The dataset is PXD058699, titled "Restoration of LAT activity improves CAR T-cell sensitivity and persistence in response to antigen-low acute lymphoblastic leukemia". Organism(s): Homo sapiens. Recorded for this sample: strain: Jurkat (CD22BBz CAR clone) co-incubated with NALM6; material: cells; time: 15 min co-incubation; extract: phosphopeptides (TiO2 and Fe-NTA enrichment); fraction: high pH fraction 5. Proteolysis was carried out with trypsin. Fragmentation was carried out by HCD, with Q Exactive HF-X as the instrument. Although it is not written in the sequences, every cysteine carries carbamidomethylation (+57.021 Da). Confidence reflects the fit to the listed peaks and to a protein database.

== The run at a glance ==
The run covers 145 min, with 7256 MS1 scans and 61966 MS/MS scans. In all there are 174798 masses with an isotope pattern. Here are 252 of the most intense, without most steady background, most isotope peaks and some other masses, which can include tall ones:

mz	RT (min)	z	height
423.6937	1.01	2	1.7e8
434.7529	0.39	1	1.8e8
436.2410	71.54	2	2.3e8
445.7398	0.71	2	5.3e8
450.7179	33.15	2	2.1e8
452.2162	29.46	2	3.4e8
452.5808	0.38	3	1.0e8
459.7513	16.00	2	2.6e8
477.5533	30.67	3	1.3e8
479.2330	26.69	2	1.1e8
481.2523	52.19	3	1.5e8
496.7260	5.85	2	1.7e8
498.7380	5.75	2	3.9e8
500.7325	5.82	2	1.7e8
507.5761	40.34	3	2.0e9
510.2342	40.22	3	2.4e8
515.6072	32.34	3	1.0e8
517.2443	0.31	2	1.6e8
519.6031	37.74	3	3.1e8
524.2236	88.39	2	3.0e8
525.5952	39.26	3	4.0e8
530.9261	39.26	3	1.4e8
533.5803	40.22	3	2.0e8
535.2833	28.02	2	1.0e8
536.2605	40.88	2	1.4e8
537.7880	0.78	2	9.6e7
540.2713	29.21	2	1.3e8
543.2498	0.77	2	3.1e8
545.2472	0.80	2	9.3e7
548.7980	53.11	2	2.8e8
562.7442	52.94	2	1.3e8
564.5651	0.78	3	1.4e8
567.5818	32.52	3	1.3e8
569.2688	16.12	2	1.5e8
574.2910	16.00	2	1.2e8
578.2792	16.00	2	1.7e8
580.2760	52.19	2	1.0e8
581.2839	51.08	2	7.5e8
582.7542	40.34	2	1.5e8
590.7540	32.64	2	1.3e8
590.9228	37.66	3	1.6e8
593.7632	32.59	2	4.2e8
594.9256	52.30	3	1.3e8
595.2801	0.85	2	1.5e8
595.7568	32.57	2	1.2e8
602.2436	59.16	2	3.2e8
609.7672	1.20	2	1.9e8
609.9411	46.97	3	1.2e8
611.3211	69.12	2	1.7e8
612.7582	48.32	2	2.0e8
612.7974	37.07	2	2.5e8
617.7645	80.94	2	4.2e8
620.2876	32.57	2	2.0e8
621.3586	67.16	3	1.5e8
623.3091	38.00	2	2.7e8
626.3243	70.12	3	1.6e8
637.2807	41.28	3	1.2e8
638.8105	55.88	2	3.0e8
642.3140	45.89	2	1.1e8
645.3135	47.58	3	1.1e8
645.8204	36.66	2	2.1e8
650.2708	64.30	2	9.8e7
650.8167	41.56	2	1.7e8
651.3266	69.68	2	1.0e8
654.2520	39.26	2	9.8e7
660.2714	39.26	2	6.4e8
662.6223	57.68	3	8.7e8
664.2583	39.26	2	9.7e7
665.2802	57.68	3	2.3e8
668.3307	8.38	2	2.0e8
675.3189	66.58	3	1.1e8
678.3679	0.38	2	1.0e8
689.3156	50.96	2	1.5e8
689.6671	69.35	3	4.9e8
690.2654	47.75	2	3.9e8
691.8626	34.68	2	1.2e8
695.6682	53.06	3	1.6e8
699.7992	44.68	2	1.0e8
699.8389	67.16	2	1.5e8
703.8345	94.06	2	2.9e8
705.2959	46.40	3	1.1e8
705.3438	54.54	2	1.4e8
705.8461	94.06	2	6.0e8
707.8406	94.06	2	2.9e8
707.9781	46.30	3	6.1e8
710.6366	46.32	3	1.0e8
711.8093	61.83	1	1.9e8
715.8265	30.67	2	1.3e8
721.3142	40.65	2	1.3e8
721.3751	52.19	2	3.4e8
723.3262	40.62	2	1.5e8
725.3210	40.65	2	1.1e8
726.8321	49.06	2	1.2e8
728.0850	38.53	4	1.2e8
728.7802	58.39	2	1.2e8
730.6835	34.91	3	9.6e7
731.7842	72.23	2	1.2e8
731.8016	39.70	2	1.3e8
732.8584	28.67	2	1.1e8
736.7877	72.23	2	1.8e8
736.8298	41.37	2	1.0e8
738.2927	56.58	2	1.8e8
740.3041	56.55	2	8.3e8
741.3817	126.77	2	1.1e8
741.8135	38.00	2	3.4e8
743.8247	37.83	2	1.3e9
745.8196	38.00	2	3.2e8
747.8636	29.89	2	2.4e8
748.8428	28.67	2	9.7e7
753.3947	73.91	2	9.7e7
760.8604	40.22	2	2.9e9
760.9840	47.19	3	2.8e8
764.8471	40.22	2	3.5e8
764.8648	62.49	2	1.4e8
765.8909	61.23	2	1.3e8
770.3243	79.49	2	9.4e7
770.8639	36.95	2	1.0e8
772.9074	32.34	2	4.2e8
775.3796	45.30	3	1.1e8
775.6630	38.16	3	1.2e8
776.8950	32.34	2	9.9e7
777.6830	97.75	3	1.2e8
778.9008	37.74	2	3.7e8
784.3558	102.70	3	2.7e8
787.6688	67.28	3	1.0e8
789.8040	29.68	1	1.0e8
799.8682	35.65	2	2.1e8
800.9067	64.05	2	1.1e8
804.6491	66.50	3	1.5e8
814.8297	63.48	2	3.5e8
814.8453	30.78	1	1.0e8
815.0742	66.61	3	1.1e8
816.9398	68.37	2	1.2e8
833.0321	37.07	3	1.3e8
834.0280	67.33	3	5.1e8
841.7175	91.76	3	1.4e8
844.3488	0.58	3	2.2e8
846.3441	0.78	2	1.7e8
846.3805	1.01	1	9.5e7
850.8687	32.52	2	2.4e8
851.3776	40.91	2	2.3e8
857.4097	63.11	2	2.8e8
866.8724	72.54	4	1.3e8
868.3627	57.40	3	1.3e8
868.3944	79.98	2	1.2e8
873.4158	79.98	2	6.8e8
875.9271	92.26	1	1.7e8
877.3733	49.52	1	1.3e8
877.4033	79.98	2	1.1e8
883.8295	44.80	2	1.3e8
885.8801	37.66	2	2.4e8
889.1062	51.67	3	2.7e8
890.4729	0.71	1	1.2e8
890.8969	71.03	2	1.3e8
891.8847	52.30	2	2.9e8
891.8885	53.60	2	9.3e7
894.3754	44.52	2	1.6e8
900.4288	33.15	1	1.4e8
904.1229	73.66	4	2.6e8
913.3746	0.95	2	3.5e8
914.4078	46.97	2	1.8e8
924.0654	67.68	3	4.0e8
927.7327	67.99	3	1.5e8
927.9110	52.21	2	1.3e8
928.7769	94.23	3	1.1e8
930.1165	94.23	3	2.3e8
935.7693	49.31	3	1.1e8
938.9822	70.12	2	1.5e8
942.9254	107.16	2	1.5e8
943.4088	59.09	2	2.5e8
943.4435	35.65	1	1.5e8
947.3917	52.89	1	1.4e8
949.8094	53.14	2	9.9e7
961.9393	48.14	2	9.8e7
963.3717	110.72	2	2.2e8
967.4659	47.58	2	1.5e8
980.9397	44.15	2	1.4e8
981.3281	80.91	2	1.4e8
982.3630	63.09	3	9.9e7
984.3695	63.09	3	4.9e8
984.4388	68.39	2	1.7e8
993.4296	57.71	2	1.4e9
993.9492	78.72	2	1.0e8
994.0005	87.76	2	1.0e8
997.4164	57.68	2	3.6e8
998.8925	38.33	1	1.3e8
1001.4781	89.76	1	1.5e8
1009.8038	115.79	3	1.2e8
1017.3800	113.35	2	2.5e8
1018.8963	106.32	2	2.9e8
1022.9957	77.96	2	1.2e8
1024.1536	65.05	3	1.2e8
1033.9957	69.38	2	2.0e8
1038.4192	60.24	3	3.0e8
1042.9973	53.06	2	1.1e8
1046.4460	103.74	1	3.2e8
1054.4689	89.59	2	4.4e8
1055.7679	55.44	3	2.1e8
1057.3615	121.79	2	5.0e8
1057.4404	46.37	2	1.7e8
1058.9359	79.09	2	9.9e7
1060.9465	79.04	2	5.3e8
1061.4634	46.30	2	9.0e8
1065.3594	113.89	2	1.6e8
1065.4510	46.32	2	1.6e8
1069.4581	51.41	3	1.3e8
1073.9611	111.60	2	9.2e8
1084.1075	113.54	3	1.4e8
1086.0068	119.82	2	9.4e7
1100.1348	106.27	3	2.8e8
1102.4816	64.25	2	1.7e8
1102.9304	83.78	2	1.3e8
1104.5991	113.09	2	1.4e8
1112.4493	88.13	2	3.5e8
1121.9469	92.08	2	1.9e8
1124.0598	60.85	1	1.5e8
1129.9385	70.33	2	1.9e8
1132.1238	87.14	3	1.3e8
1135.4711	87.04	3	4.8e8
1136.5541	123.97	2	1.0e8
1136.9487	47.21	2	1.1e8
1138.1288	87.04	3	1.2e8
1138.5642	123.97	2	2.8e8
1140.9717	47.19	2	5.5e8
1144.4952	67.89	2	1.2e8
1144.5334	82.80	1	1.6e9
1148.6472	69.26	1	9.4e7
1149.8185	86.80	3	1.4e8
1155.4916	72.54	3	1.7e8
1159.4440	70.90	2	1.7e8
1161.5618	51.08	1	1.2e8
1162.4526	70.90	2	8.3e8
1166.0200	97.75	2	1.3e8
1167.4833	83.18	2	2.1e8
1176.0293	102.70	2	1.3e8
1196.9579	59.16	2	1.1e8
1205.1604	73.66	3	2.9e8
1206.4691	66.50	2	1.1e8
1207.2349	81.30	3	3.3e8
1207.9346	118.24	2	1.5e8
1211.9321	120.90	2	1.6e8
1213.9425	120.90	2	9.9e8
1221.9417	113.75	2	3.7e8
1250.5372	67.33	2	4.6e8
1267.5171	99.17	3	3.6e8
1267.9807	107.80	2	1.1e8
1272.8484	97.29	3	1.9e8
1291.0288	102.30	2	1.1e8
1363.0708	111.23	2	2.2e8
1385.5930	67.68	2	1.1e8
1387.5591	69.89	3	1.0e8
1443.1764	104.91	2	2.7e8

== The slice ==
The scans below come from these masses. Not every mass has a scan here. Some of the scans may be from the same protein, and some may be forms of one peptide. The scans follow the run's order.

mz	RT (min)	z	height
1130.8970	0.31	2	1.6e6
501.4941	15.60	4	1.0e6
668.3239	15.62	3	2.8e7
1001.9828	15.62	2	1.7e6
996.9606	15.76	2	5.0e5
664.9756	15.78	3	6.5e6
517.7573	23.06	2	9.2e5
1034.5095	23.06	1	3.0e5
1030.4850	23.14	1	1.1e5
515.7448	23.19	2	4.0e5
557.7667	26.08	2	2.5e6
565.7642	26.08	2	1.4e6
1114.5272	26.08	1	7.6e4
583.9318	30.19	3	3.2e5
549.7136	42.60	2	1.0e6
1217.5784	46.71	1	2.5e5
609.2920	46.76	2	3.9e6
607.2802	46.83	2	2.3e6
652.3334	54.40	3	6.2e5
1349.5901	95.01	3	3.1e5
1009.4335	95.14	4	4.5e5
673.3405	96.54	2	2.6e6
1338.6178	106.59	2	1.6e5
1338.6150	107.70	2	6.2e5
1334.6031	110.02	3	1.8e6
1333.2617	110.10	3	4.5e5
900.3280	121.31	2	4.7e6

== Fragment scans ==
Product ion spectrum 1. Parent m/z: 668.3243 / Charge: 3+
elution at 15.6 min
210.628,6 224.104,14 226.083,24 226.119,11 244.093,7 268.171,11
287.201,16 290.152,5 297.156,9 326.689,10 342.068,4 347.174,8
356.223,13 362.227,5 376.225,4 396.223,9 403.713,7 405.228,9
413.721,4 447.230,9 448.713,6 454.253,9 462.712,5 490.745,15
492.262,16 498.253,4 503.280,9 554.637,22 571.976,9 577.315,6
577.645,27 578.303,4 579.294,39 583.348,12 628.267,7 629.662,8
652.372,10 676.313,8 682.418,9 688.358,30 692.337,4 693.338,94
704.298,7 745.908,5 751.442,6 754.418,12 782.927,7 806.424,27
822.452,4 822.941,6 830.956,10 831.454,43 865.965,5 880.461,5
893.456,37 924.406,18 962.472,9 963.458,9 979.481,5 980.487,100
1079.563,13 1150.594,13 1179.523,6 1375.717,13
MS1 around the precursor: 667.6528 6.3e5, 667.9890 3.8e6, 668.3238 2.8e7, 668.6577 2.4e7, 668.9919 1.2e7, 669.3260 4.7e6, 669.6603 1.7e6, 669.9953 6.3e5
Peak identities:
| m/z | ion |
|---|---|
| 268.17 | y2 |
| 405.23 | y3 |
| 492.26 | y4 |
| 579.29 | y5 |
| 290.15 | y5++ |
| 693.34 | y6 |
| 347.17 | y6++ |
| 806.42 | y7 |
| 403.71 | y7++ |
| 893.46 | y8 |
| 447.23 | y8++ |
| 980.49 | y9 |
| 490.75 | y9++ |
| 1079.56 | y10 |
| 1150.59 | y11 |
| 1375.72 | y13 |
| 688.36 | y13++ |
| 754.42 | y14++ |
| 782.93 | y15++ |
| 831.45 | y16++ |
| 554.64 | y16+++ |
| 342.07 | b3 |
| 628.27 | b6 |
| 924.41 | b9 |
| 462.71 | b9++ |
| 676.31 | y6-NH3 |
| 962.47 | y9-H2O |
| 963.46 | y9-NH3 |
| 745.91 | y14-NH3++ |
| 822.45 | y16-H2O++ |
| 822.94 | y16-NH3++ |
| 865.97 | y17-H3PO4++ |
| 244.09 | b3-H3PO4 |
| 413.72 | b9-H3PO4++ |
| 1179.52 | b12-H2O |
| 226.12 | internal-PQ |
| 287.20 | internal-PGK(+4.03) |
| 297.16 | internal-PQA |
| 396.22 | internal-PQAV |
| 583.35 | internal-PGK(+4.03)PQA |
Matches:
* SSS(+79.97)PGK(+4.03)PQAVSSLNSSHSR(+6.02) 0.95

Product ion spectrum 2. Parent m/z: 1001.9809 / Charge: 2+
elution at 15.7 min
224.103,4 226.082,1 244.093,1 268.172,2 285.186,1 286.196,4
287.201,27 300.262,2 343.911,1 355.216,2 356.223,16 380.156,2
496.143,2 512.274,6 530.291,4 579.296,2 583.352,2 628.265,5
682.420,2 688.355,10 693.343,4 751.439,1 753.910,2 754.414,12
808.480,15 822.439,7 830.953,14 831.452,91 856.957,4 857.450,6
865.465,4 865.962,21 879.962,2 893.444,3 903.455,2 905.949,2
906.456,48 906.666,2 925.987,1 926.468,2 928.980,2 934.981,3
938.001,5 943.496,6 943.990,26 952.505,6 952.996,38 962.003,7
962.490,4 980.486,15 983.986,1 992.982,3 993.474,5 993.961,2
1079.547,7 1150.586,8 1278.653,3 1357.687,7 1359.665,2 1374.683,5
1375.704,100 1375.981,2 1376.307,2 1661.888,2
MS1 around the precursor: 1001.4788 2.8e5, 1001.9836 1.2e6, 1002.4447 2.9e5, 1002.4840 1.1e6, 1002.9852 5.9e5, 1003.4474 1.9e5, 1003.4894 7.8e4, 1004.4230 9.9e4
Same neutral mass as scan 1, at another charge and at about the same time. Recurring here: scan 1's y8, y9, y10, y11, y13, y13++, y14++ and y16++.
Peak identities:
| m/z | ion |
|---|---|
| 268.17 | y2 |
| 579.30 | y5 |
| 693.34 | y6 |
| 893.44 | y8 |
| 980.49 | y9 |
| 1079.55 | y10 |
| 1150.59 | y11 |
| 1278.65 | y12 |
| 1375.70 | y13 |
| 688.36 | y13++ |
| 754.41 | y14++ |
| 1661.89 | y16 |
| 831.45 | y16++ |
| 496.14 | b5 |
| 628.27 | b6 |
| 1357.69 | y13-H2O |
| 822.44 | y16-H2O++ |
| 865.96 | y17-H3PO4++ |
| 905.95 | y17-H2O++ |
| 244.09 | b3-H3PO4 |
| 530.29 | b6-H3PO4 |
| 953.00 | parent-H3PO4++ |
| 992.98 | parent-H2O++ |
| 993.47 | parent-NH3++ |
| 287.20 | internal-PGK(+4.03) |
| 583.35 | internal-PGK(+4.03)PQA |
Matches:
* SSS(+79.97)PGK(+4.03)PQAVSSLNSSHSR(+6.02) 0.95

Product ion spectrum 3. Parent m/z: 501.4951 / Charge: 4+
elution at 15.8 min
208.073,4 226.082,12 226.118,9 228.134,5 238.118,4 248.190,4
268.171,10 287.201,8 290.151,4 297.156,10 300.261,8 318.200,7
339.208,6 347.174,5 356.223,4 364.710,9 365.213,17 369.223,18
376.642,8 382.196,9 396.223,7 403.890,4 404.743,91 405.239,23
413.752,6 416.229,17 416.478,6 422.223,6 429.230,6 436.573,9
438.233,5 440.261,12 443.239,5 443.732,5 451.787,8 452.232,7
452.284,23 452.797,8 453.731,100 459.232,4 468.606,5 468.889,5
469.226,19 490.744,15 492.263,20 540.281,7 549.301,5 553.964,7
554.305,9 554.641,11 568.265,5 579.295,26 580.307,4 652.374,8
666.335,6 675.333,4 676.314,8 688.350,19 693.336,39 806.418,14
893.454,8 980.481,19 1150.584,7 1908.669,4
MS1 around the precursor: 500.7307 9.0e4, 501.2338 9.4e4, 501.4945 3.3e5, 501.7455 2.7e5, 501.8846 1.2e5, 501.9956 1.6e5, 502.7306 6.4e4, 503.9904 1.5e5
Same neutral mass as scan 1, in a different charge state and at about the same time. Recurring here: that scan's y6++, y7, y8, y9, y9++, y11, y13++ and y16+++.
Peak identities:
| m/z | ion |
|---|---|
| 268.17 | y2 |
| 492.26 | y4 |
| 579.30 | y5 |
| 290.15 | y5++ |
| 693.34 | y6 |
| 347.17 | y6++ |
| 806.42 | y7 |
| 893.45 | y8 |
| 980.48 | y9 |
| 490.74 | y9++ |
| 540.28 | y10++ |
| 1150.58 | y11 |
| 688.35 | y13++ |
| 459.23 | y13+++ |
| 554.64 | y16+++ |
| 416.23 | y16++++ |
| 238.12 | y4-NH3++ |
| 675.33 | y6-H2O |
| 676.31 | y6-NH3 |
| 438.23 | y8-H2O++ |
| 287.20 | internal-PGK(+4.03) |
| 297.16 | internal-PQA |
| 396.22 | internal-PQAV |
| 416.48 | y16++++ isotope |
Matches:
* SSS(+79.97)PGK(+4.03)PQAVSSLNSSHSR(+6.02) 0.70
* SS(+79.97)SPGK(+4.03)PQAVSSLNSSHSR(+6.02) 0.20
* S(+79.97)SSPGK(+4.03)PQAVSSLNSSHSR(+6.02) 0.10
The peaks do not settle the modification site.

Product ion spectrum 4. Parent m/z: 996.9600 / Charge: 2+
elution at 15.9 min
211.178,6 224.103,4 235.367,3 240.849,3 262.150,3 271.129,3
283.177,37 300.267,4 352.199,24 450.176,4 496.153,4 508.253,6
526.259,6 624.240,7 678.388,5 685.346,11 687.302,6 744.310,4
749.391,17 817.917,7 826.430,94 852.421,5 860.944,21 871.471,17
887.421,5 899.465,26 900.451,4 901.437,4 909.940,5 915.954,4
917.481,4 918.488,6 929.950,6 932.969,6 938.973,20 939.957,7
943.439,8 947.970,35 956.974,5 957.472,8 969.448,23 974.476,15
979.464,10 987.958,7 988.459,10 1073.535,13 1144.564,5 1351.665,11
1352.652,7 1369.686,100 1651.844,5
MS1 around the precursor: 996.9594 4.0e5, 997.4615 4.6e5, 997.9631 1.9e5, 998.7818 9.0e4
Against scan 2, the neutral mass is about 10.04 Da lighter. Recurring here: scan 2's b5. Moved by the same mass, divided by the ion's charge: scan 2's y14++ to 749.39, y16 to 1651.84, y16++ to 826.43.
Peak identities:
| m/z | ion |
|---|---|
| 262.15 | y2 |
| 887.42 | y8 |
| 974.48 | y9 |
| 1073.54 | y10 |
| 1144.56 | y11 |
| 1369.69 | y13 |
| 685.35 | y13++ |
| 749.39 | y14++ |
| 1651.84 | y16 |
| 826.43 | y16++ |
| 909.94 | y17++ |
| 496.15 | b5 |
| 624.24 | b6 |
| 1351.67 | y13-H2O |
| 1352.65 | y13-NH3 |
| 817.92 | y16-NH3++ |
| 860.94 | y17-H3PO4++ |
| 526.26 | b6-H3PO4 |
| 947.97 | parent-H3PO4++ |
| 987.96 | parent-H2O++ |
| 988.46 | parent-NH3++ |
| 283.18 | internal-PGK |
| 450.18 | internal-S(+79.97)PGK |
Matches:
* SSS(+79.97)PGKPQAVSSLNSSHSR 0.98

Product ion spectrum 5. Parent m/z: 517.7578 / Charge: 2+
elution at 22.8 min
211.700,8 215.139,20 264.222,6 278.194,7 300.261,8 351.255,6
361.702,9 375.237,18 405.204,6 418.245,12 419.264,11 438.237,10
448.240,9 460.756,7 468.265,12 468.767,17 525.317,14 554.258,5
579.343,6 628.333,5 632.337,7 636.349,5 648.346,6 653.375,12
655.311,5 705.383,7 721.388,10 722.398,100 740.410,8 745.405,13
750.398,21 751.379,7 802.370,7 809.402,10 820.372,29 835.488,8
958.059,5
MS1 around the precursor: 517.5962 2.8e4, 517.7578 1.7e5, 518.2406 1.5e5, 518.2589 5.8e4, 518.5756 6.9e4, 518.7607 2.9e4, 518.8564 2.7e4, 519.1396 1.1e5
Peak identities:
| m/z | ion |
|---|---|
| 264.22 | y2 |
| 351.26 | y3 |
| 525.32 | y5 |
| 653.38 | y6 |
| 820.37 | y7 |
| 215.14 | b2 |
| 636.35 | y6-NH3 |
| 722.40 | y7-H3PO4 |
| 802.37 | y7-H2O |
| 361.70 | y7-H3PO4++ |
| 835.49 | y8-H3PO4 |
| 418.25 | y8-H3PO4++ |
| 468.77 | parent-H3PO4++ |
Matches:
* TIS(+79.97)QSSSLK(+4.03) 0.99

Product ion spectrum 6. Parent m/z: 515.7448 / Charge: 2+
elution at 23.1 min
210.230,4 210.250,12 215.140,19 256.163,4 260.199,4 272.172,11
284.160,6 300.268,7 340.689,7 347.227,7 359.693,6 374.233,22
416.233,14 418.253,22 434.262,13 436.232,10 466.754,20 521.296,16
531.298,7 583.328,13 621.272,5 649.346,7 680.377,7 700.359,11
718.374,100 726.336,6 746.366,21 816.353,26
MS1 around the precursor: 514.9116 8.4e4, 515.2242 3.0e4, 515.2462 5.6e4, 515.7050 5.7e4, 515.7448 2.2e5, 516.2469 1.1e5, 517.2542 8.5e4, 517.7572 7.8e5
Compared with scan 5, the neutral mass is about 4.03 Da lighter. Recurring here: that scan's b2. Moved by the same mass: that scan's y2 to 260.20, y3 to 347.23, y5 to 521.30, y6 to 649.35, y7 to 816.35.
Peak identities:
| m/z | ion |
|---|---|
| 260.20 | y2 |
| 347.23 | y3 |
| 434.26 | y4 |
| 521.30 | y5 |
| 649.35 | y6 |
| 816.35 | y7 |
| 215.14 | b2 |
| 718.37 | y7-H3PO4 |
| 359.69 | y7-H3PO4++ |
| 416.23 | y8-H3PO4++ |
| 284.16 | b3-H3PO4 |
| 466.75 | parent-H3PO4++ |
Matches:
* TIS(+79.97)QSSSLK 0.99

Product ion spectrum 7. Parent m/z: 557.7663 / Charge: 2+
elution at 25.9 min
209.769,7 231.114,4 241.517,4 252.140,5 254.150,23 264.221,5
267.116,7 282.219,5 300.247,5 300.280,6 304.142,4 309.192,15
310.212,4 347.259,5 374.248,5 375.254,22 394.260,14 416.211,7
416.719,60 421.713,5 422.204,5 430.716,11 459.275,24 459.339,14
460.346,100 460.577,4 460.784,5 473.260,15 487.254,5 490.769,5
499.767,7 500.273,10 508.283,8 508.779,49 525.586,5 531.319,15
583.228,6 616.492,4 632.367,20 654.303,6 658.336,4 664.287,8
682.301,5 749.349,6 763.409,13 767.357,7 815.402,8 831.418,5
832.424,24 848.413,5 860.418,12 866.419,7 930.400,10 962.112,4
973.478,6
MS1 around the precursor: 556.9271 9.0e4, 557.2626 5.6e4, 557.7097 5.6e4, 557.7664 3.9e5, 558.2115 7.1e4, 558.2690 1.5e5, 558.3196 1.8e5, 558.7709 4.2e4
Peak identities:
| m/z | ion |
|---|---|
| 394.26 | y4 |
| 531.32 | y5 |
| 632.37 | y6 |
| 763.41 | y7 |
| 930.40 | y8 |
| 832.42 | y8-H3PO4 |
| 416.72 | y8-H3PO4++ |
| 473.26 | y9-H3PO4++ |
| 254.15 | b3-H3PO4 |
| 767.36 | b8-H3PO4 |
| 866.42 | b9-H3PO4 |
| 508.78 | parent-H3PO4++ |
Matches:
* ALS(+79.97)MTHGSVK(+4.03) 0.99

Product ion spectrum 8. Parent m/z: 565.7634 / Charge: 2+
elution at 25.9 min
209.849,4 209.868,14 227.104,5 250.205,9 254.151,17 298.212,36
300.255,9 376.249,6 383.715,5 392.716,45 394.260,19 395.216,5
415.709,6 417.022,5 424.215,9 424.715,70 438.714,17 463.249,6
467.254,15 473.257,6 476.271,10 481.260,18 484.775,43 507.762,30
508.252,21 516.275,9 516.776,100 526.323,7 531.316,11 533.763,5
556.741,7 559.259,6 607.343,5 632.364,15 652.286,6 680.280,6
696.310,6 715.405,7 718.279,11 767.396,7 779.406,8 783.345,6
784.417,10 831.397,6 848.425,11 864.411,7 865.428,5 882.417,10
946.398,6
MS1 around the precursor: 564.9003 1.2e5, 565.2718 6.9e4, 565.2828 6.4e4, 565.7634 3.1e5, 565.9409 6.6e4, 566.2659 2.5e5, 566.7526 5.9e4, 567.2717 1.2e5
Compared with scan 7, this peptide measures about 15.99 Da heavier. Recurring here: that scan's y4, y5 and y6. Moved by the same mass: that scan's y7 to 779.41, y8 to 946.40.
Peak identities:
| m/z | ion |
|---|---|
| 250.21 | y2 |
| 394.26 | y4 |
| 531.32 | y5 |
| 632.36 | y6 |
| 779.41 | y7 |
| 946.40 | y8 |
| 376.25 | y4-H2O |
| 715.41 | y7-CH4SO |
| 848.43 | y8-H3PO4 |
| 424.72 | y8-H3PO4++ |
| 481.26 | y9-H3PO4++ |
| 254.15 | b3-H3PO4 |
| 696.31 | b7-H3PO4 |
| 783.35 | b8-H3PO4 |
| 882.42 | b9-H3PO4 |
| 516.78 | parent-H3PO4++ |
| 533.76 | parent-CH4SO++ |
Matches:
* ALS(+79.97)M(+15.99)THGSVK(+4.03) 0.99

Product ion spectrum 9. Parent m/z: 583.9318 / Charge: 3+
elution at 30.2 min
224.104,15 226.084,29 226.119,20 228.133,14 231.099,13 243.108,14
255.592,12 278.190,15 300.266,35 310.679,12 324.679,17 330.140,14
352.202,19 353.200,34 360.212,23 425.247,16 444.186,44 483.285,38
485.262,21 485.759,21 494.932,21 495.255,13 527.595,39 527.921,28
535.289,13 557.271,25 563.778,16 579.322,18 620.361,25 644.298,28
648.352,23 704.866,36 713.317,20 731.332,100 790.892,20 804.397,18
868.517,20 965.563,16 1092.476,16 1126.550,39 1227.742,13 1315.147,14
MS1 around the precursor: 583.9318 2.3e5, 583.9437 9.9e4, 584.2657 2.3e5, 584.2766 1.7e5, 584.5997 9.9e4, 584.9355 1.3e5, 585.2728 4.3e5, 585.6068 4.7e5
Compared with scan 4, the neutral mass is about 243.13 Da lighter. Moved by the same mass, divided by the ion's charge: that scan's y8 to 644.30 (y6 here), y9 to 731.33 (y7 here), y13 to 1126.55 (y11 here), y13++ to 563.78 (y11++ here), y16++ to 704.87 (y14++ here).
Peak identities:
| m/z | ion |
|---|---|
| 243.11 | y2 |
| 330.14 | y3 |
| 444.19 | y4 |
| 557.27 | y5 |
| 644.30 | y6 |
| 731.33 | y7 |
| 1126.55 | y11 |
| 563.78 | y11++ |
| 704.87 | y14++ |
| 713.32 | y7-H2O |
| 579.32 | internal-PGKPQA |
Matches:
* SSS(+79.97)PGKPQAVSSLNSSH 0.65
* S(+79.97)SSPGKPQAVSSLNSSH 0.15
* SS(+79.97)SPGKPQAVSSLNSSH 0.15
The peaks do not settle the modification site.

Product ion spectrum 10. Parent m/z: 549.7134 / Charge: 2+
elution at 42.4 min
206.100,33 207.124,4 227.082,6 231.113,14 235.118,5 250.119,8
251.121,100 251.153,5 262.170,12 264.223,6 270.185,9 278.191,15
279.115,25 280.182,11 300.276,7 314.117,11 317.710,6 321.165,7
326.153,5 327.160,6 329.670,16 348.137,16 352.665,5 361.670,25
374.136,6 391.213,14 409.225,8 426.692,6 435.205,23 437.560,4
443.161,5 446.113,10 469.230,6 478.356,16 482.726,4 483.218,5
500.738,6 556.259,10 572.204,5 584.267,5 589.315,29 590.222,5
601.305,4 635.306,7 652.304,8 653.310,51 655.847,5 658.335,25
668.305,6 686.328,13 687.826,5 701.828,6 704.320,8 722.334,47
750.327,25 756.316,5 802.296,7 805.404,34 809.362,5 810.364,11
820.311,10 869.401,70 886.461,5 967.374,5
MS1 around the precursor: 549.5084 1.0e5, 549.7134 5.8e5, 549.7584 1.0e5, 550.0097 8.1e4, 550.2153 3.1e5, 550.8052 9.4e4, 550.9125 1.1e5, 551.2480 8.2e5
Peak identities:
| m/z | ion |
|---|---|
| 280.18 | y2 |
| 409.23 | y3 |
| 556.26 | y4 |
| 653.31 | y5 |
| 327.16 | y5++ |
| 820.31 | y6 |
| 967.37 | y7 |
| 279.12 | b2 |
| 446.11 | b3 |
| 262.17 | y2-H2O |
| 391.21 | y3-H2O |
| 589.32 | y5-CH4SO |
| 635.31 | y5-H2O |
| 722.33 | y6-H3PO4 |
| 756.32 | y6-CH4SO |
| 802.30 | y6-H2O |
| 361.67 | y6-H3PO4++ |
| 869.40 | y7-H3PO4 |
| 435.21 | y7-H3PO4++ |
| 348.14 | b3-H3PO4 |
| 251.12 | a2 |
| 374.14 | internal-PM(+15.99)E |
Matches:
* MFS(+79.97)PM(+15.99)EEK(+4.03) 0.99

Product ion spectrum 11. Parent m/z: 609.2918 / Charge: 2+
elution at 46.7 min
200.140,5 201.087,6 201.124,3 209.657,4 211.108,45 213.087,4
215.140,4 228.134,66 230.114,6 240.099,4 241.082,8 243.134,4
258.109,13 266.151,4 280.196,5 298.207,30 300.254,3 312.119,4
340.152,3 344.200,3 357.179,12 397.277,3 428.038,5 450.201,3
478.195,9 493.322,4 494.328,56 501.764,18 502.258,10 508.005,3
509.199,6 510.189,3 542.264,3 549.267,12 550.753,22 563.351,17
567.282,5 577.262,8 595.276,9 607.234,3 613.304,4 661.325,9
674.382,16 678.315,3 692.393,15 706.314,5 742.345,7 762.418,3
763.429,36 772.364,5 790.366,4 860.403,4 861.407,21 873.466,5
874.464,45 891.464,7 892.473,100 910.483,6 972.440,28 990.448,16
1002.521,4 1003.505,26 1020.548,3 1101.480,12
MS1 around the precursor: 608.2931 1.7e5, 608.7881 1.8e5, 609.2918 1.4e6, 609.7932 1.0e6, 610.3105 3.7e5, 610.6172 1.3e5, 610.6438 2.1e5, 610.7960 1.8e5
Peak identities:
| m/z | ion |
|---|---|
| 298.21 | y2 |
| 397.28 | y3 |
| 494.33 | y4 |
| 661.33 | y5 |
| 790.37 | y6 |
| 861.41 | y7 |
| 990.45 | y8 |
| 228.13 | b2 |
| 357.18 | b3 |
| 280.20 | y2-H2O |
| 563.35 | y5-H3PO4 |
| 692.39 | y6-H3PO4 |
| 772.36 | y6-H2O |
| 763.43 | y7-H3PO4 |
| 892.47 | y8-H3PO4 |
| 972.44 | y8-H2O |
| 1101.48 | y9-NH3 |
| 550.75 | y9-H2O++ |
| 211.11 | b2-NH3 |
| 340.15 | b3-NH3 |
| 200.14 | a2 |
| 201.09 | internal-EA |
| 230.11 | internal-QE-CO |
| 240.10 | internal-QE-H2O |
| 258.11 | internal-QE |
| 344.20 | internal-PVF |
Matches:
* VQEAES(+79.97)PVFK(+4.03) 0.99

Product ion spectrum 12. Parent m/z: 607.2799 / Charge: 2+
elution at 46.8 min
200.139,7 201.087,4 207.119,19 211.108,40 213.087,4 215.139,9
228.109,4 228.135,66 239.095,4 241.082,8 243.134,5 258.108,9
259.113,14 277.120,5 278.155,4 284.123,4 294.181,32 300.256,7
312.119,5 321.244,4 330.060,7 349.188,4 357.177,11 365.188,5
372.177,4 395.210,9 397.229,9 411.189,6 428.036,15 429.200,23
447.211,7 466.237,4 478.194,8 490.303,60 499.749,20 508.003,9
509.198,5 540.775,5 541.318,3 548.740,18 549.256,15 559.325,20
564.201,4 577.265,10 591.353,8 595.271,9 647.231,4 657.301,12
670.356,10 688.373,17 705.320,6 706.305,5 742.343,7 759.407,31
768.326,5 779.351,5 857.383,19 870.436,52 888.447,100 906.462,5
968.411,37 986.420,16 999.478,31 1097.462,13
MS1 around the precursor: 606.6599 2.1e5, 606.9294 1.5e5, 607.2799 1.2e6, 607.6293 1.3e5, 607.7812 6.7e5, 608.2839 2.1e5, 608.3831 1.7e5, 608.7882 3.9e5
Relative to scan 11, this peptide measures about 4.02 Da lighter. Shared peaks include that scan's b2 and b3. Moved by the same mass: scan 11's y2 to 294.18, y4 to 490.30, y5 to 657.30, y7 to 857.38, y8 to 986.42.
Peak identities:
| m/z | ion |
|---|---|
| 294.18 | y2 |
| 490.30 | y4 |
| 657.30 | y5 |
| 857.38 | y7 |
| 986.42 | y8 |
| 228.14 | b2 |
| 357.18 | b3 |
| 559.33 | y5-H3PO4 |
| 688.37 | y6-H3PO4 |
| 768.33 | y6-H2O |
| 759.41 | y7-H3PO4 |
| 888.45 | y8-H3PO4 |
| 968.41 | y8-H2O |
| 1097.46 | y9-NH3 |
| 548.74 | y9-H2O++ |
| 211.11 | b2-NH3 |
| 411.19 | b4-NH3 |
| 200.14 | a2 |
| 201.09 | internal-EA |
| 258.11 | internal-QE |
Matches:
* VQEAES(+79.97)PVFK 0.99

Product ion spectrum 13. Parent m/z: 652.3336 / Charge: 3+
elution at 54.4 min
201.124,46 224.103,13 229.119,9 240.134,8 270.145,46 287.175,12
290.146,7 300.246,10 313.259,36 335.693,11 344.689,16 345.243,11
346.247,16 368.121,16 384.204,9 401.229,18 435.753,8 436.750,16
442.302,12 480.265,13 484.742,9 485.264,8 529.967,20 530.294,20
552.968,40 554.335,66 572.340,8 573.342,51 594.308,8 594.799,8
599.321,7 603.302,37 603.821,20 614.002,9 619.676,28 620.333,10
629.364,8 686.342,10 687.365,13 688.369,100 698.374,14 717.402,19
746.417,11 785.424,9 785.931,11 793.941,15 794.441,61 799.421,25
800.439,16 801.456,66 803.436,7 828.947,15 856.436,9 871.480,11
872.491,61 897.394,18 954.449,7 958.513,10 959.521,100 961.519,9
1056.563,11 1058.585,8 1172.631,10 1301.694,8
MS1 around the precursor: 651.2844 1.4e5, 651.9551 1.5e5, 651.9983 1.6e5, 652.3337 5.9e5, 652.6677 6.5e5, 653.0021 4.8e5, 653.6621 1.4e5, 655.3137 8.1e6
Peak identities: none
Matches: no reliable match

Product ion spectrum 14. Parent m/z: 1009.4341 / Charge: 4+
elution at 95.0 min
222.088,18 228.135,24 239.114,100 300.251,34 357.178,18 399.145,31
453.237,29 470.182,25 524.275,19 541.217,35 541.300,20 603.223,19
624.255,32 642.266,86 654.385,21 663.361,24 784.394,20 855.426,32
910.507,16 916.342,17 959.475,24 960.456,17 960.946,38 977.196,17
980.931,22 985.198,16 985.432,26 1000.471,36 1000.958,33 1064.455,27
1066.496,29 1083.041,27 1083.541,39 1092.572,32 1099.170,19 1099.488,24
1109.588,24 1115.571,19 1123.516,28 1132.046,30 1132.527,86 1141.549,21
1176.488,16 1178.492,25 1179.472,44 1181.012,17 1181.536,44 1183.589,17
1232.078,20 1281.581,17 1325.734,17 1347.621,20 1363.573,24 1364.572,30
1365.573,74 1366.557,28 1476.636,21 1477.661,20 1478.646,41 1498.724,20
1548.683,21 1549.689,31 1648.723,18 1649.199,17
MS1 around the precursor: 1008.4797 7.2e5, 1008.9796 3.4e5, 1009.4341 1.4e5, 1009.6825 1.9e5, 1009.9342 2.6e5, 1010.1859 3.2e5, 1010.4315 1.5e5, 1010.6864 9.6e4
Peak identities:
| m/z | ion |
|---|---|
| 1325.73 | y11 |
| 663.36 | y11++ |
| 1181.01 | y20++ |
| 1648.72 | y29++ |
| 1099.49 | y29+++ |
| 239.11 | b2 |
| 399.15 | b3 |
| 470.18 | b4 |
| 541.22 | b5 |
| 642.27 | b6 |
| 1132.05 | y20-H3PO4++ |
| 1232.08 | y22-H3PO4++ |
| 624.26 | b6-H2O |
| 357.18 | internal-ATPS |
| 603.22 | internal-PSSSED |
Matches:
* THCAATPSSSEDTETVSNS(+79.97)SEGRAS(+79.97)PHDVLETIFVR 0.25
* THCAATPSSSEDTETVSNSS(+79.97)EGRAS(+79.97)PHDVLETIFVR 0.20
* THCAATPSSSEDTETVS(+79.97)NSSEGRAS(+79.97)PHDVLETIFVR 0.15
* THCAATPSSSEDTETVSNS(+79.97)S(+79.97)EGRASPHDVLETIFVR 0.05
The peaks do not settle the modification site.

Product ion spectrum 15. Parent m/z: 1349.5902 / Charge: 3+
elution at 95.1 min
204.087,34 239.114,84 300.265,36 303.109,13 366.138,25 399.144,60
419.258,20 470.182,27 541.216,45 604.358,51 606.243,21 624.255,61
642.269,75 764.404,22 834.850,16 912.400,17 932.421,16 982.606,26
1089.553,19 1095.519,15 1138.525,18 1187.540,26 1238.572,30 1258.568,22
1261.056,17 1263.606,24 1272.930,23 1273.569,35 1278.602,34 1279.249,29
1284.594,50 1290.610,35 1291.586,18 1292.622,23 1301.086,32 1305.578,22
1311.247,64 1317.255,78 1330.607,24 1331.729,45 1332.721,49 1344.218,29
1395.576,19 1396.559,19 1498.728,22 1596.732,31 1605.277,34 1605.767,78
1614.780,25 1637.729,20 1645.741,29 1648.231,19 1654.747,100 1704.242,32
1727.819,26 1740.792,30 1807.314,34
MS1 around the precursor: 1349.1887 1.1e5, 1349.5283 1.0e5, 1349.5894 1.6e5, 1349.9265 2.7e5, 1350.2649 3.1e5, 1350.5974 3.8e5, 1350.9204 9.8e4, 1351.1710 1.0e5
Peak identities:
| m/z | ion |
|---|---|
| 982.61 | y8 |
| 1331.73 | y11 |
| 1498.73 | y12 |
| 1654.75 | y29++ |
| 239.11 | b2 |
| 399.14 | b3 |
| 470.18 | b4 |
| 541.22 | b5 |
| 642.27 | b6 |
| 1138.53 | y20-NH3++ |
| 1645.74 | y29-H2O++ |
| 624.26 | b6-H2O |
| 1332.72 | y11 isotope |
Matches:
* THCAATPSSS(+79.97)EDTETVSNSSEGR(+6.02)AS(+79.97)PHDVLETIFVR(+6.02) 0.10
* THCAATPSS(+79.97)SEDTETVSNSSEGR(+6.02)AS(+79.97)PHDVLETIFVR(+6.02) 0.10
* THCAATPS(+79.97)SSEDTETVSNSSEGR(+6.02)AS(+79.97)PHDVLETIFVR(+6.02) 0.05
The peaks do not settle the modification site.

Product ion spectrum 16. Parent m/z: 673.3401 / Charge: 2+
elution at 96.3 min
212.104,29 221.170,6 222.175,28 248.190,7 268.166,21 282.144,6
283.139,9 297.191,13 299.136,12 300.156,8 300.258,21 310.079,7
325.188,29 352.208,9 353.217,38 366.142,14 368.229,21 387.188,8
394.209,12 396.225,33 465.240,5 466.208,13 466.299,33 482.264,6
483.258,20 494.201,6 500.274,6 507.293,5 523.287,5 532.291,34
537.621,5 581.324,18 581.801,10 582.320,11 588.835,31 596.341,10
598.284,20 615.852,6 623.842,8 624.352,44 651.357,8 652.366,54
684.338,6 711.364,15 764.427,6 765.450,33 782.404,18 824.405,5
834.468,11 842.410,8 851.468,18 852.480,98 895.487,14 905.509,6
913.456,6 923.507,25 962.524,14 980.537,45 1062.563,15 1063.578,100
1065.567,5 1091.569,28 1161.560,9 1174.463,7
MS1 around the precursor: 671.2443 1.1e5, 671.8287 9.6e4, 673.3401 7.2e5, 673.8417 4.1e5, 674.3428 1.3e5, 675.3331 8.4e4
Peak identities:
| m/z | ion |
|---|---|
| 222.18 | y2 |
| 353.22 | y3 |
| 466.30 | y4 |
| 581.32 | y5 |
| 652.37 | y6 |
| 765.45 | y7 |
| 852.48 | y8 |
| 923.51 | y9 |
| 980.54 | y10 |
| 1161.56 | y11 |
| 366.14 | b3 |
| 494.20 | b5 |
| 834.47 | y8-H2O |
| 905.51 | y9-H2O |
| 962.52 | y10-H2O |
| 482.26 | y10-NH3++ |
| 1063.58 | y11-H3PO4 |
| 532.29 | y11-H3PO4++ |
| 588.84 | y12-H3PO4++ |
| 268.17 | b3-H3PO4 |
| 325.19 | b4-H3PO4 |
| 396.23 | b5-H3PO4 |
| 483.26 | b6-H3PO4 |
| 596.34 | b7-H3PO4 |
| 782.40 | b9-H3PO4 |
| 895.49 | b10-H3PO4 |
| 466.21 | a5 |
| 624.35 | parent-H3PO4++ |
| 300.16 | internal-LAD |
| 310.08 | internal-T(+79.97)GA |
| 387.19 | internal-SLAD |
Matches:
* AIT(+79.97)GASLADIMAK(+4.03) 0.99

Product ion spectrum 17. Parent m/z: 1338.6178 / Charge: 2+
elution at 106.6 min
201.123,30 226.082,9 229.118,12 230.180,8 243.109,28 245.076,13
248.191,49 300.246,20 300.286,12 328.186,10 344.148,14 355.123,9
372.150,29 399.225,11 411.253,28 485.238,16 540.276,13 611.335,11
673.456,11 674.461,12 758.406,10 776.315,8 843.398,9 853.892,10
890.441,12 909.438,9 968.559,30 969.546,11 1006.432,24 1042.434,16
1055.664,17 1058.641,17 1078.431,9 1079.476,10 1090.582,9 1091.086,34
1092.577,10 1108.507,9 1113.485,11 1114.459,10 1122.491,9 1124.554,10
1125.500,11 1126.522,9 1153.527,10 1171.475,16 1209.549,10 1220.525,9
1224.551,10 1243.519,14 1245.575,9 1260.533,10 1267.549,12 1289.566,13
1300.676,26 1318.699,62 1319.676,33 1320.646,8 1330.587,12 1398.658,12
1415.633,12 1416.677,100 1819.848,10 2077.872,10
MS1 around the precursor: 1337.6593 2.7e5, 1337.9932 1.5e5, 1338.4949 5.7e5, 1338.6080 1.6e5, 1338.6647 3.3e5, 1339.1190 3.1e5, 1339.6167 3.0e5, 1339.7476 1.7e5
Peak identities:
| m/z | ion |
|---|---|
| 411.25 | y3 |
| 611.34 | y5 |
| 758.41 | y6 |
| 1416.68 | y12 |
| 243.11 | b2 |
| 372.15 | b3 |
| 485.24 | b4 |
| 1042.43 | b9 |
| 1113.49 | b10 |
| 1260.53 | b11 |
| 1318.70 | y12-H3PO4 |
| 1398.66 | y12-H2O |
| 226.08 | b2-NH3 |
| 355.12 | b3-NH3 |
| 1243.52 | b11-NH3 |
Matches:
* NQEIQQGEDAFPPSS(+79.97)PLFAEPYK(+4.03) 0.60
* NQEIQQGEDAFPPS(+79.97)SPLFAEPYK(+4.03) 0.20
* NQEIQQGEDAFPPS(+79.97)SPLFAEYPK(+4.03) 0.10

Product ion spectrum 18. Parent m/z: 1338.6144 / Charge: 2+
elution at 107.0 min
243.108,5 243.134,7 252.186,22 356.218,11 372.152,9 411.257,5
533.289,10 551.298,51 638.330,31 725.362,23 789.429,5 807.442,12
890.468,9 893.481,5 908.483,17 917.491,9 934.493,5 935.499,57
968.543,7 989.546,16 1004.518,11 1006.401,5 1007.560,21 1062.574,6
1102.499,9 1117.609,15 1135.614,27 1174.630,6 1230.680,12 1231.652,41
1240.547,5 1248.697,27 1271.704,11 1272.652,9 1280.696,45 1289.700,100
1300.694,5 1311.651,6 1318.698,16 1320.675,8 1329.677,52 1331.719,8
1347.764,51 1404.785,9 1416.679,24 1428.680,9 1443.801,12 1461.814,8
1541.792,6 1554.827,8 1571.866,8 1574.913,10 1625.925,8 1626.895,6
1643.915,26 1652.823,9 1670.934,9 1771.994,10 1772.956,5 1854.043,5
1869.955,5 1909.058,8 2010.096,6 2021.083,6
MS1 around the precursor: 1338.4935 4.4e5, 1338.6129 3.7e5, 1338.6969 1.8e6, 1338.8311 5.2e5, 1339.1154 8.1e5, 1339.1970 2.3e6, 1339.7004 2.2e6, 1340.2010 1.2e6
Peak identities:
| m/z | ion |
|---|---|
| 411.26 | y3 |
| 968.54 | y8 |
| 1416.68 | y12 |
| 243.11 | b2 |
| 372.15 | b3 |
| 1318.70 | y12-H3PO4 |
Matches:
* NQEIQQGEDAFPPSS(+79.97)PLFAEPYK(+4.03) 0.25
* NQEIQQGEDAFPPS(+79.97)SPLFAEPYK(+4.03) 0.05
The peaks do not settle the modification site.

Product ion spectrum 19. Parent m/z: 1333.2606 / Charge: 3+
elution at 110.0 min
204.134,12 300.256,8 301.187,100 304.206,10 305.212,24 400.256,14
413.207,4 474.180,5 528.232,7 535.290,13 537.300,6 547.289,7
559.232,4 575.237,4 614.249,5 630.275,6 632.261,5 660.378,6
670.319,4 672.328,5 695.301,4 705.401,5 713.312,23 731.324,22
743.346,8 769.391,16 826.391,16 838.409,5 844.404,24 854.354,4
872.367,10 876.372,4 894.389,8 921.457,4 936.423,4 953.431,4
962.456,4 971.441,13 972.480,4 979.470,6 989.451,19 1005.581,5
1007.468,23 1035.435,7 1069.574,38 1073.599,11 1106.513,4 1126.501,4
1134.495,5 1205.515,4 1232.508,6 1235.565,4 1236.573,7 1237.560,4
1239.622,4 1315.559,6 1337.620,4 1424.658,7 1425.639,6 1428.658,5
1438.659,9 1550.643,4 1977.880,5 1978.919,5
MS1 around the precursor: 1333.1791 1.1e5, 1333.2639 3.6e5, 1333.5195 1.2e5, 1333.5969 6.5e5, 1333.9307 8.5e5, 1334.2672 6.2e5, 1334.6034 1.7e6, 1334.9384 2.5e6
Peak identities:
| m/z | ion |
|---|---|
| 204.13 | y2 |
| 301.19 | y3 |
| 400.26 | y4 |
| 547.29 | y5 |
| 660.38 | y6 |
| 1069.57 | y10 |
| 535.29 | y10++ |
| 1236.57 | y11 |
| 1337.62 | y12 |
| 1424.66 | y13 |
| 474.18 | b5 |
| 575.24 | b6 |
| 632.26 | b7 |
| 731.32 | b8 |
| 844.40 | b9 |
| 1007.47 | b10 |
| 1977.88 | b19 |
| 1005.58 | y10-CH4SO |
| 614.25 | b7-H2O |
| 713.31 | b8-H2O |
| 826.39 | b9-H2O |
| 989.45 | b10-H2O |
| 979.47 | a10 |
| 413.21 | internal-PSVE |
| 528.23 | internal-PSVED |
Matches:
* TAGEDTGVIYPSVEDSQEVCTTSFSTS(+79.97)PPSQLM(+15.99)VPGK 0.90

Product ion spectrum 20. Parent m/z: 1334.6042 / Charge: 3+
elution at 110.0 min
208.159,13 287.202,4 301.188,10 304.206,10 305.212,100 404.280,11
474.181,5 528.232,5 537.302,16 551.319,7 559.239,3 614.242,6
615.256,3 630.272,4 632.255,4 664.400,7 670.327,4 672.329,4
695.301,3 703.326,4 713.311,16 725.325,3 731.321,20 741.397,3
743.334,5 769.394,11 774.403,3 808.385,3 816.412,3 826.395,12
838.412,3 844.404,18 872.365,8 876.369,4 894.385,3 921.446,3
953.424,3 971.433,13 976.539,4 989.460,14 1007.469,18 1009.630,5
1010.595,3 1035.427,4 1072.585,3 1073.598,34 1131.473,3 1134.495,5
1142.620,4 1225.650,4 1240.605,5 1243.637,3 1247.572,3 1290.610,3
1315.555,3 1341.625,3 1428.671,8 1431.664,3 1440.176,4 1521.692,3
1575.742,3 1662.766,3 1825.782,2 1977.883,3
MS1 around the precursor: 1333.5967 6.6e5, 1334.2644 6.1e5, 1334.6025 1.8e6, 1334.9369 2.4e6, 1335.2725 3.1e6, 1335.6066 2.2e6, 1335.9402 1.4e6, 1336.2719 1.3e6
Against scan 19, this peptide measures about 4.03 Da heavier. Recurring here: scan 19's b5, b7, b8, b9, b10 and b19. Moved by the same mass: scan 19's y2 to 208.16, y3 to 305.21, y4 to 404.28, y5 to 551.32, y6 to 664.40.
Peak identities:
| m/z | ion |
|---|---|
| 208.16 | y2 |
| 305.21 | y3 |
| 404.28 | y4 |
| 551.32 | y5 |
| 664.40 | y6 |
| 976.54 | y9 |
| 1073.60 | y10 |
| 537.30 | y10++ |
| 1240.61 | y11 |
| 1428.67 | y13 |
| 1575.74 | y14 |
| 1662.77 | y15 |
| 474.18 | b5 |
| 632.26 | b7 |
| 731.32 | b8 |
| 844.40 | b9 |
| 1007.47 | b10 |
| 1290.61 | b13 |
| 1977.88 | b19 |
| 287.20 | y3-H2O |
| 1142.62 | y11-H3PO4 |
| 614.24 | b7-H2O |
| 713.31 | b8-H2O |
| 826.40 | b9-H2O |
| 989.46 | b10-H2O |
| 703.33 | a8 |
| 816.41 | a9 |
| 528.23 | internal-PSVED |
| 670.33 | internal-PPSQLM(+15.99) |
Matches:
* TAGEDTGVIYPSVEDSQEVCTTSFSTS(+79.97)PPSQLM(+15.99)VPGK(+4.03) 0.98

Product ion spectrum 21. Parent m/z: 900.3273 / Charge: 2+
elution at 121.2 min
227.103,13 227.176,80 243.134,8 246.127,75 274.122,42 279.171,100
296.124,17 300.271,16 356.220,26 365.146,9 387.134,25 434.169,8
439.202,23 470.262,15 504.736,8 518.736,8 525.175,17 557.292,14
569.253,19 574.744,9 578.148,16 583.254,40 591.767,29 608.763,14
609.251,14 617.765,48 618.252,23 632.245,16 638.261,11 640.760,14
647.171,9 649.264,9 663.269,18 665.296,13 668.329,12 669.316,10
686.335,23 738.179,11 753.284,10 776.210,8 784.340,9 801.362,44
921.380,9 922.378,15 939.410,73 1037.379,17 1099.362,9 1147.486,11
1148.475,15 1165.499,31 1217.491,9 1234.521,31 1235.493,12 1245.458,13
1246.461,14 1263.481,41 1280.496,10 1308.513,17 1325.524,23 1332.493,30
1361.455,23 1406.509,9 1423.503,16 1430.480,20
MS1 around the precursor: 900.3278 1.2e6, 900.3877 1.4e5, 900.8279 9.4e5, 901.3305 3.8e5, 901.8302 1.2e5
Peak identities:
| m/z | ion |
|---|---|
| 279.17 | y2 |
| 439.20 | y3 |
| 665.30 | y5 |
| 227.18 | b2 |
| 356.22 | b3 |
| 470.26 | b4 |
| 557.29 | b5 |
| 686.34 | b6 |
| 801.36 | b7 |
| 1361.46 | b11 |
| 668.33 | b6-H2O |
| 669.32 | b6-NH3 |
| 784.34 | b7-NH3 |
| 1037.38 | b9-H3PO4 |
| 1263.48 | b11-H3PO4 |
| 1423.50 | b12-H3PO4 |
| 387.13 | internal-PEC |
Matches:
* ILENSEDS(+79.97)S(+79.97)PECLF 0.99

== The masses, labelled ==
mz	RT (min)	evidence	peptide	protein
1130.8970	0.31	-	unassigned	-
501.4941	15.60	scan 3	SSS(+79.97)PGK(+4.03)PQAVSSLNSSHSR(+6.02) (site uncertain)	AFF4
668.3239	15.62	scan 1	SSS(+79.97)PGK(+4.03)PQAVSSLNSSHSR(+6.02)	AFF4
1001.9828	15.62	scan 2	SSS(+79.97)PGK(+4.03)PQAVSSLNSSHSR(+6.02)	AFF4
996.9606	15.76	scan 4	SSS(+79.97)PGKPQAVSSLNSSHSR	AFF4
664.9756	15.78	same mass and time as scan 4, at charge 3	SSS(+79.97)PGKPQAVSSLNSSHSR	AFF4
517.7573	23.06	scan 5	TIS(+79.97)QSSSLK(+4.03)	AFF4
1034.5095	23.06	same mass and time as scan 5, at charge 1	TIS(+79.97)QSSSLK(+4.03)	AFF4
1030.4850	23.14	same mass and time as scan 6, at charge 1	TIS(+79.97)QSSSLK	AFF4
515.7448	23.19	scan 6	TIS(+79.97)QSSSLK	AFF4
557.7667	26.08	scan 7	ALS(+79.97)MTHGSVK(+4.03)	SLC20A2
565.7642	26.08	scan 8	ALS(+79.97)M(+15.99)THGSVK(+4.03)	SLC20A2
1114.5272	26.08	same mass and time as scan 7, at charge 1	ALS(+79.97)MTHGSVK(+4.03)	SLC20A2
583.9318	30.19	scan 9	SSS(+79.97)PGKPQAVSSLNSSH (site uncertain)	AFF4
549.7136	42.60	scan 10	MFS(+79.97)PM(+15.99)EEK(+4.03)	AFF4
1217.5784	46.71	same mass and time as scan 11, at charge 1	VQEAES(+79.97)PVFK(+4.03)	SLC20A2
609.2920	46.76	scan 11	VQEAES(+79.97)PVFK(+4.03)	SLC20A2
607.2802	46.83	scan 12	VQEAES(+79.97)PVFK	SLC20A2
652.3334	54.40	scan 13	unassigned	-
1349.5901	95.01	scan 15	THCAATPSSS(+79.97)EDTETVSNSSEGR(+6.02)AS(+79.97)PHDVLETIFVR(+6.02) (only a guess)	ATG13 (or a close relative), if the peptide is right
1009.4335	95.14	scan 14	THCAATPSSSEDTETVSNS(+79.97)SEGRAS(+79.97)PHDVLETIFVR (only a guess)	ATG13 (or a close relative), if the peptide is right
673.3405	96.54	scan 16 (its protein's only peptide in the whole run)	AIT(+79.97)GASLADIMAK(+4.03)	RPL24 (rests on one peptide)
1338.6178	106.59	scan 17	NQEIQQGEDAFPPSS(+79.97)PLFAEPYK(+4.03) (uncertain)	AFF4, if the peptide is right
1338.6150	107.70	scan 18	NQEIQQGEDAFPPSS(+79.97)PLFAEPYK(+4.03) (only a guess)	AFF4, if the peptide is right
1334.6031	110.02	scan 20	TAGEDTGVIYPSVEDSQEVCTTSFSTS(+79.97)PPSQLM(+15.99)VPGK(+4.03)	ATG13 (or a close relative)
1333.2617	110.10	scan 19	TAGEDTGVIYPSVEDSQEVCTTSFSTS(+79.97)PPSQLM(+15.99)VPGK	ATG13 (or a close relative)
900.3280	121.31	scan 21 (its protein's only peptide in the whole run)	ILENSEDS(+79.97)S(+79.97)PECLF	HELLS (rests on one peptide)

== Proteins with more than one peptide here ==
- Scans 1, 2, 3, 4, 5, 6, 9 and 10: 4 peptides of AF4/FMR2 family member 4 (AFF4, Q9UHB7). These scans cover residues 178-196, 692-699 and 834-842 of its 1163 residues. Scans 17 and 18 may belong here too.
- Scans 7, 8, 11 and 12: 2 peptides of Sodium-dependent phosphate transporter 2 (SLC20A2, Q08357). These scans cover residues 263-272 and 314-323 of its 652 residues.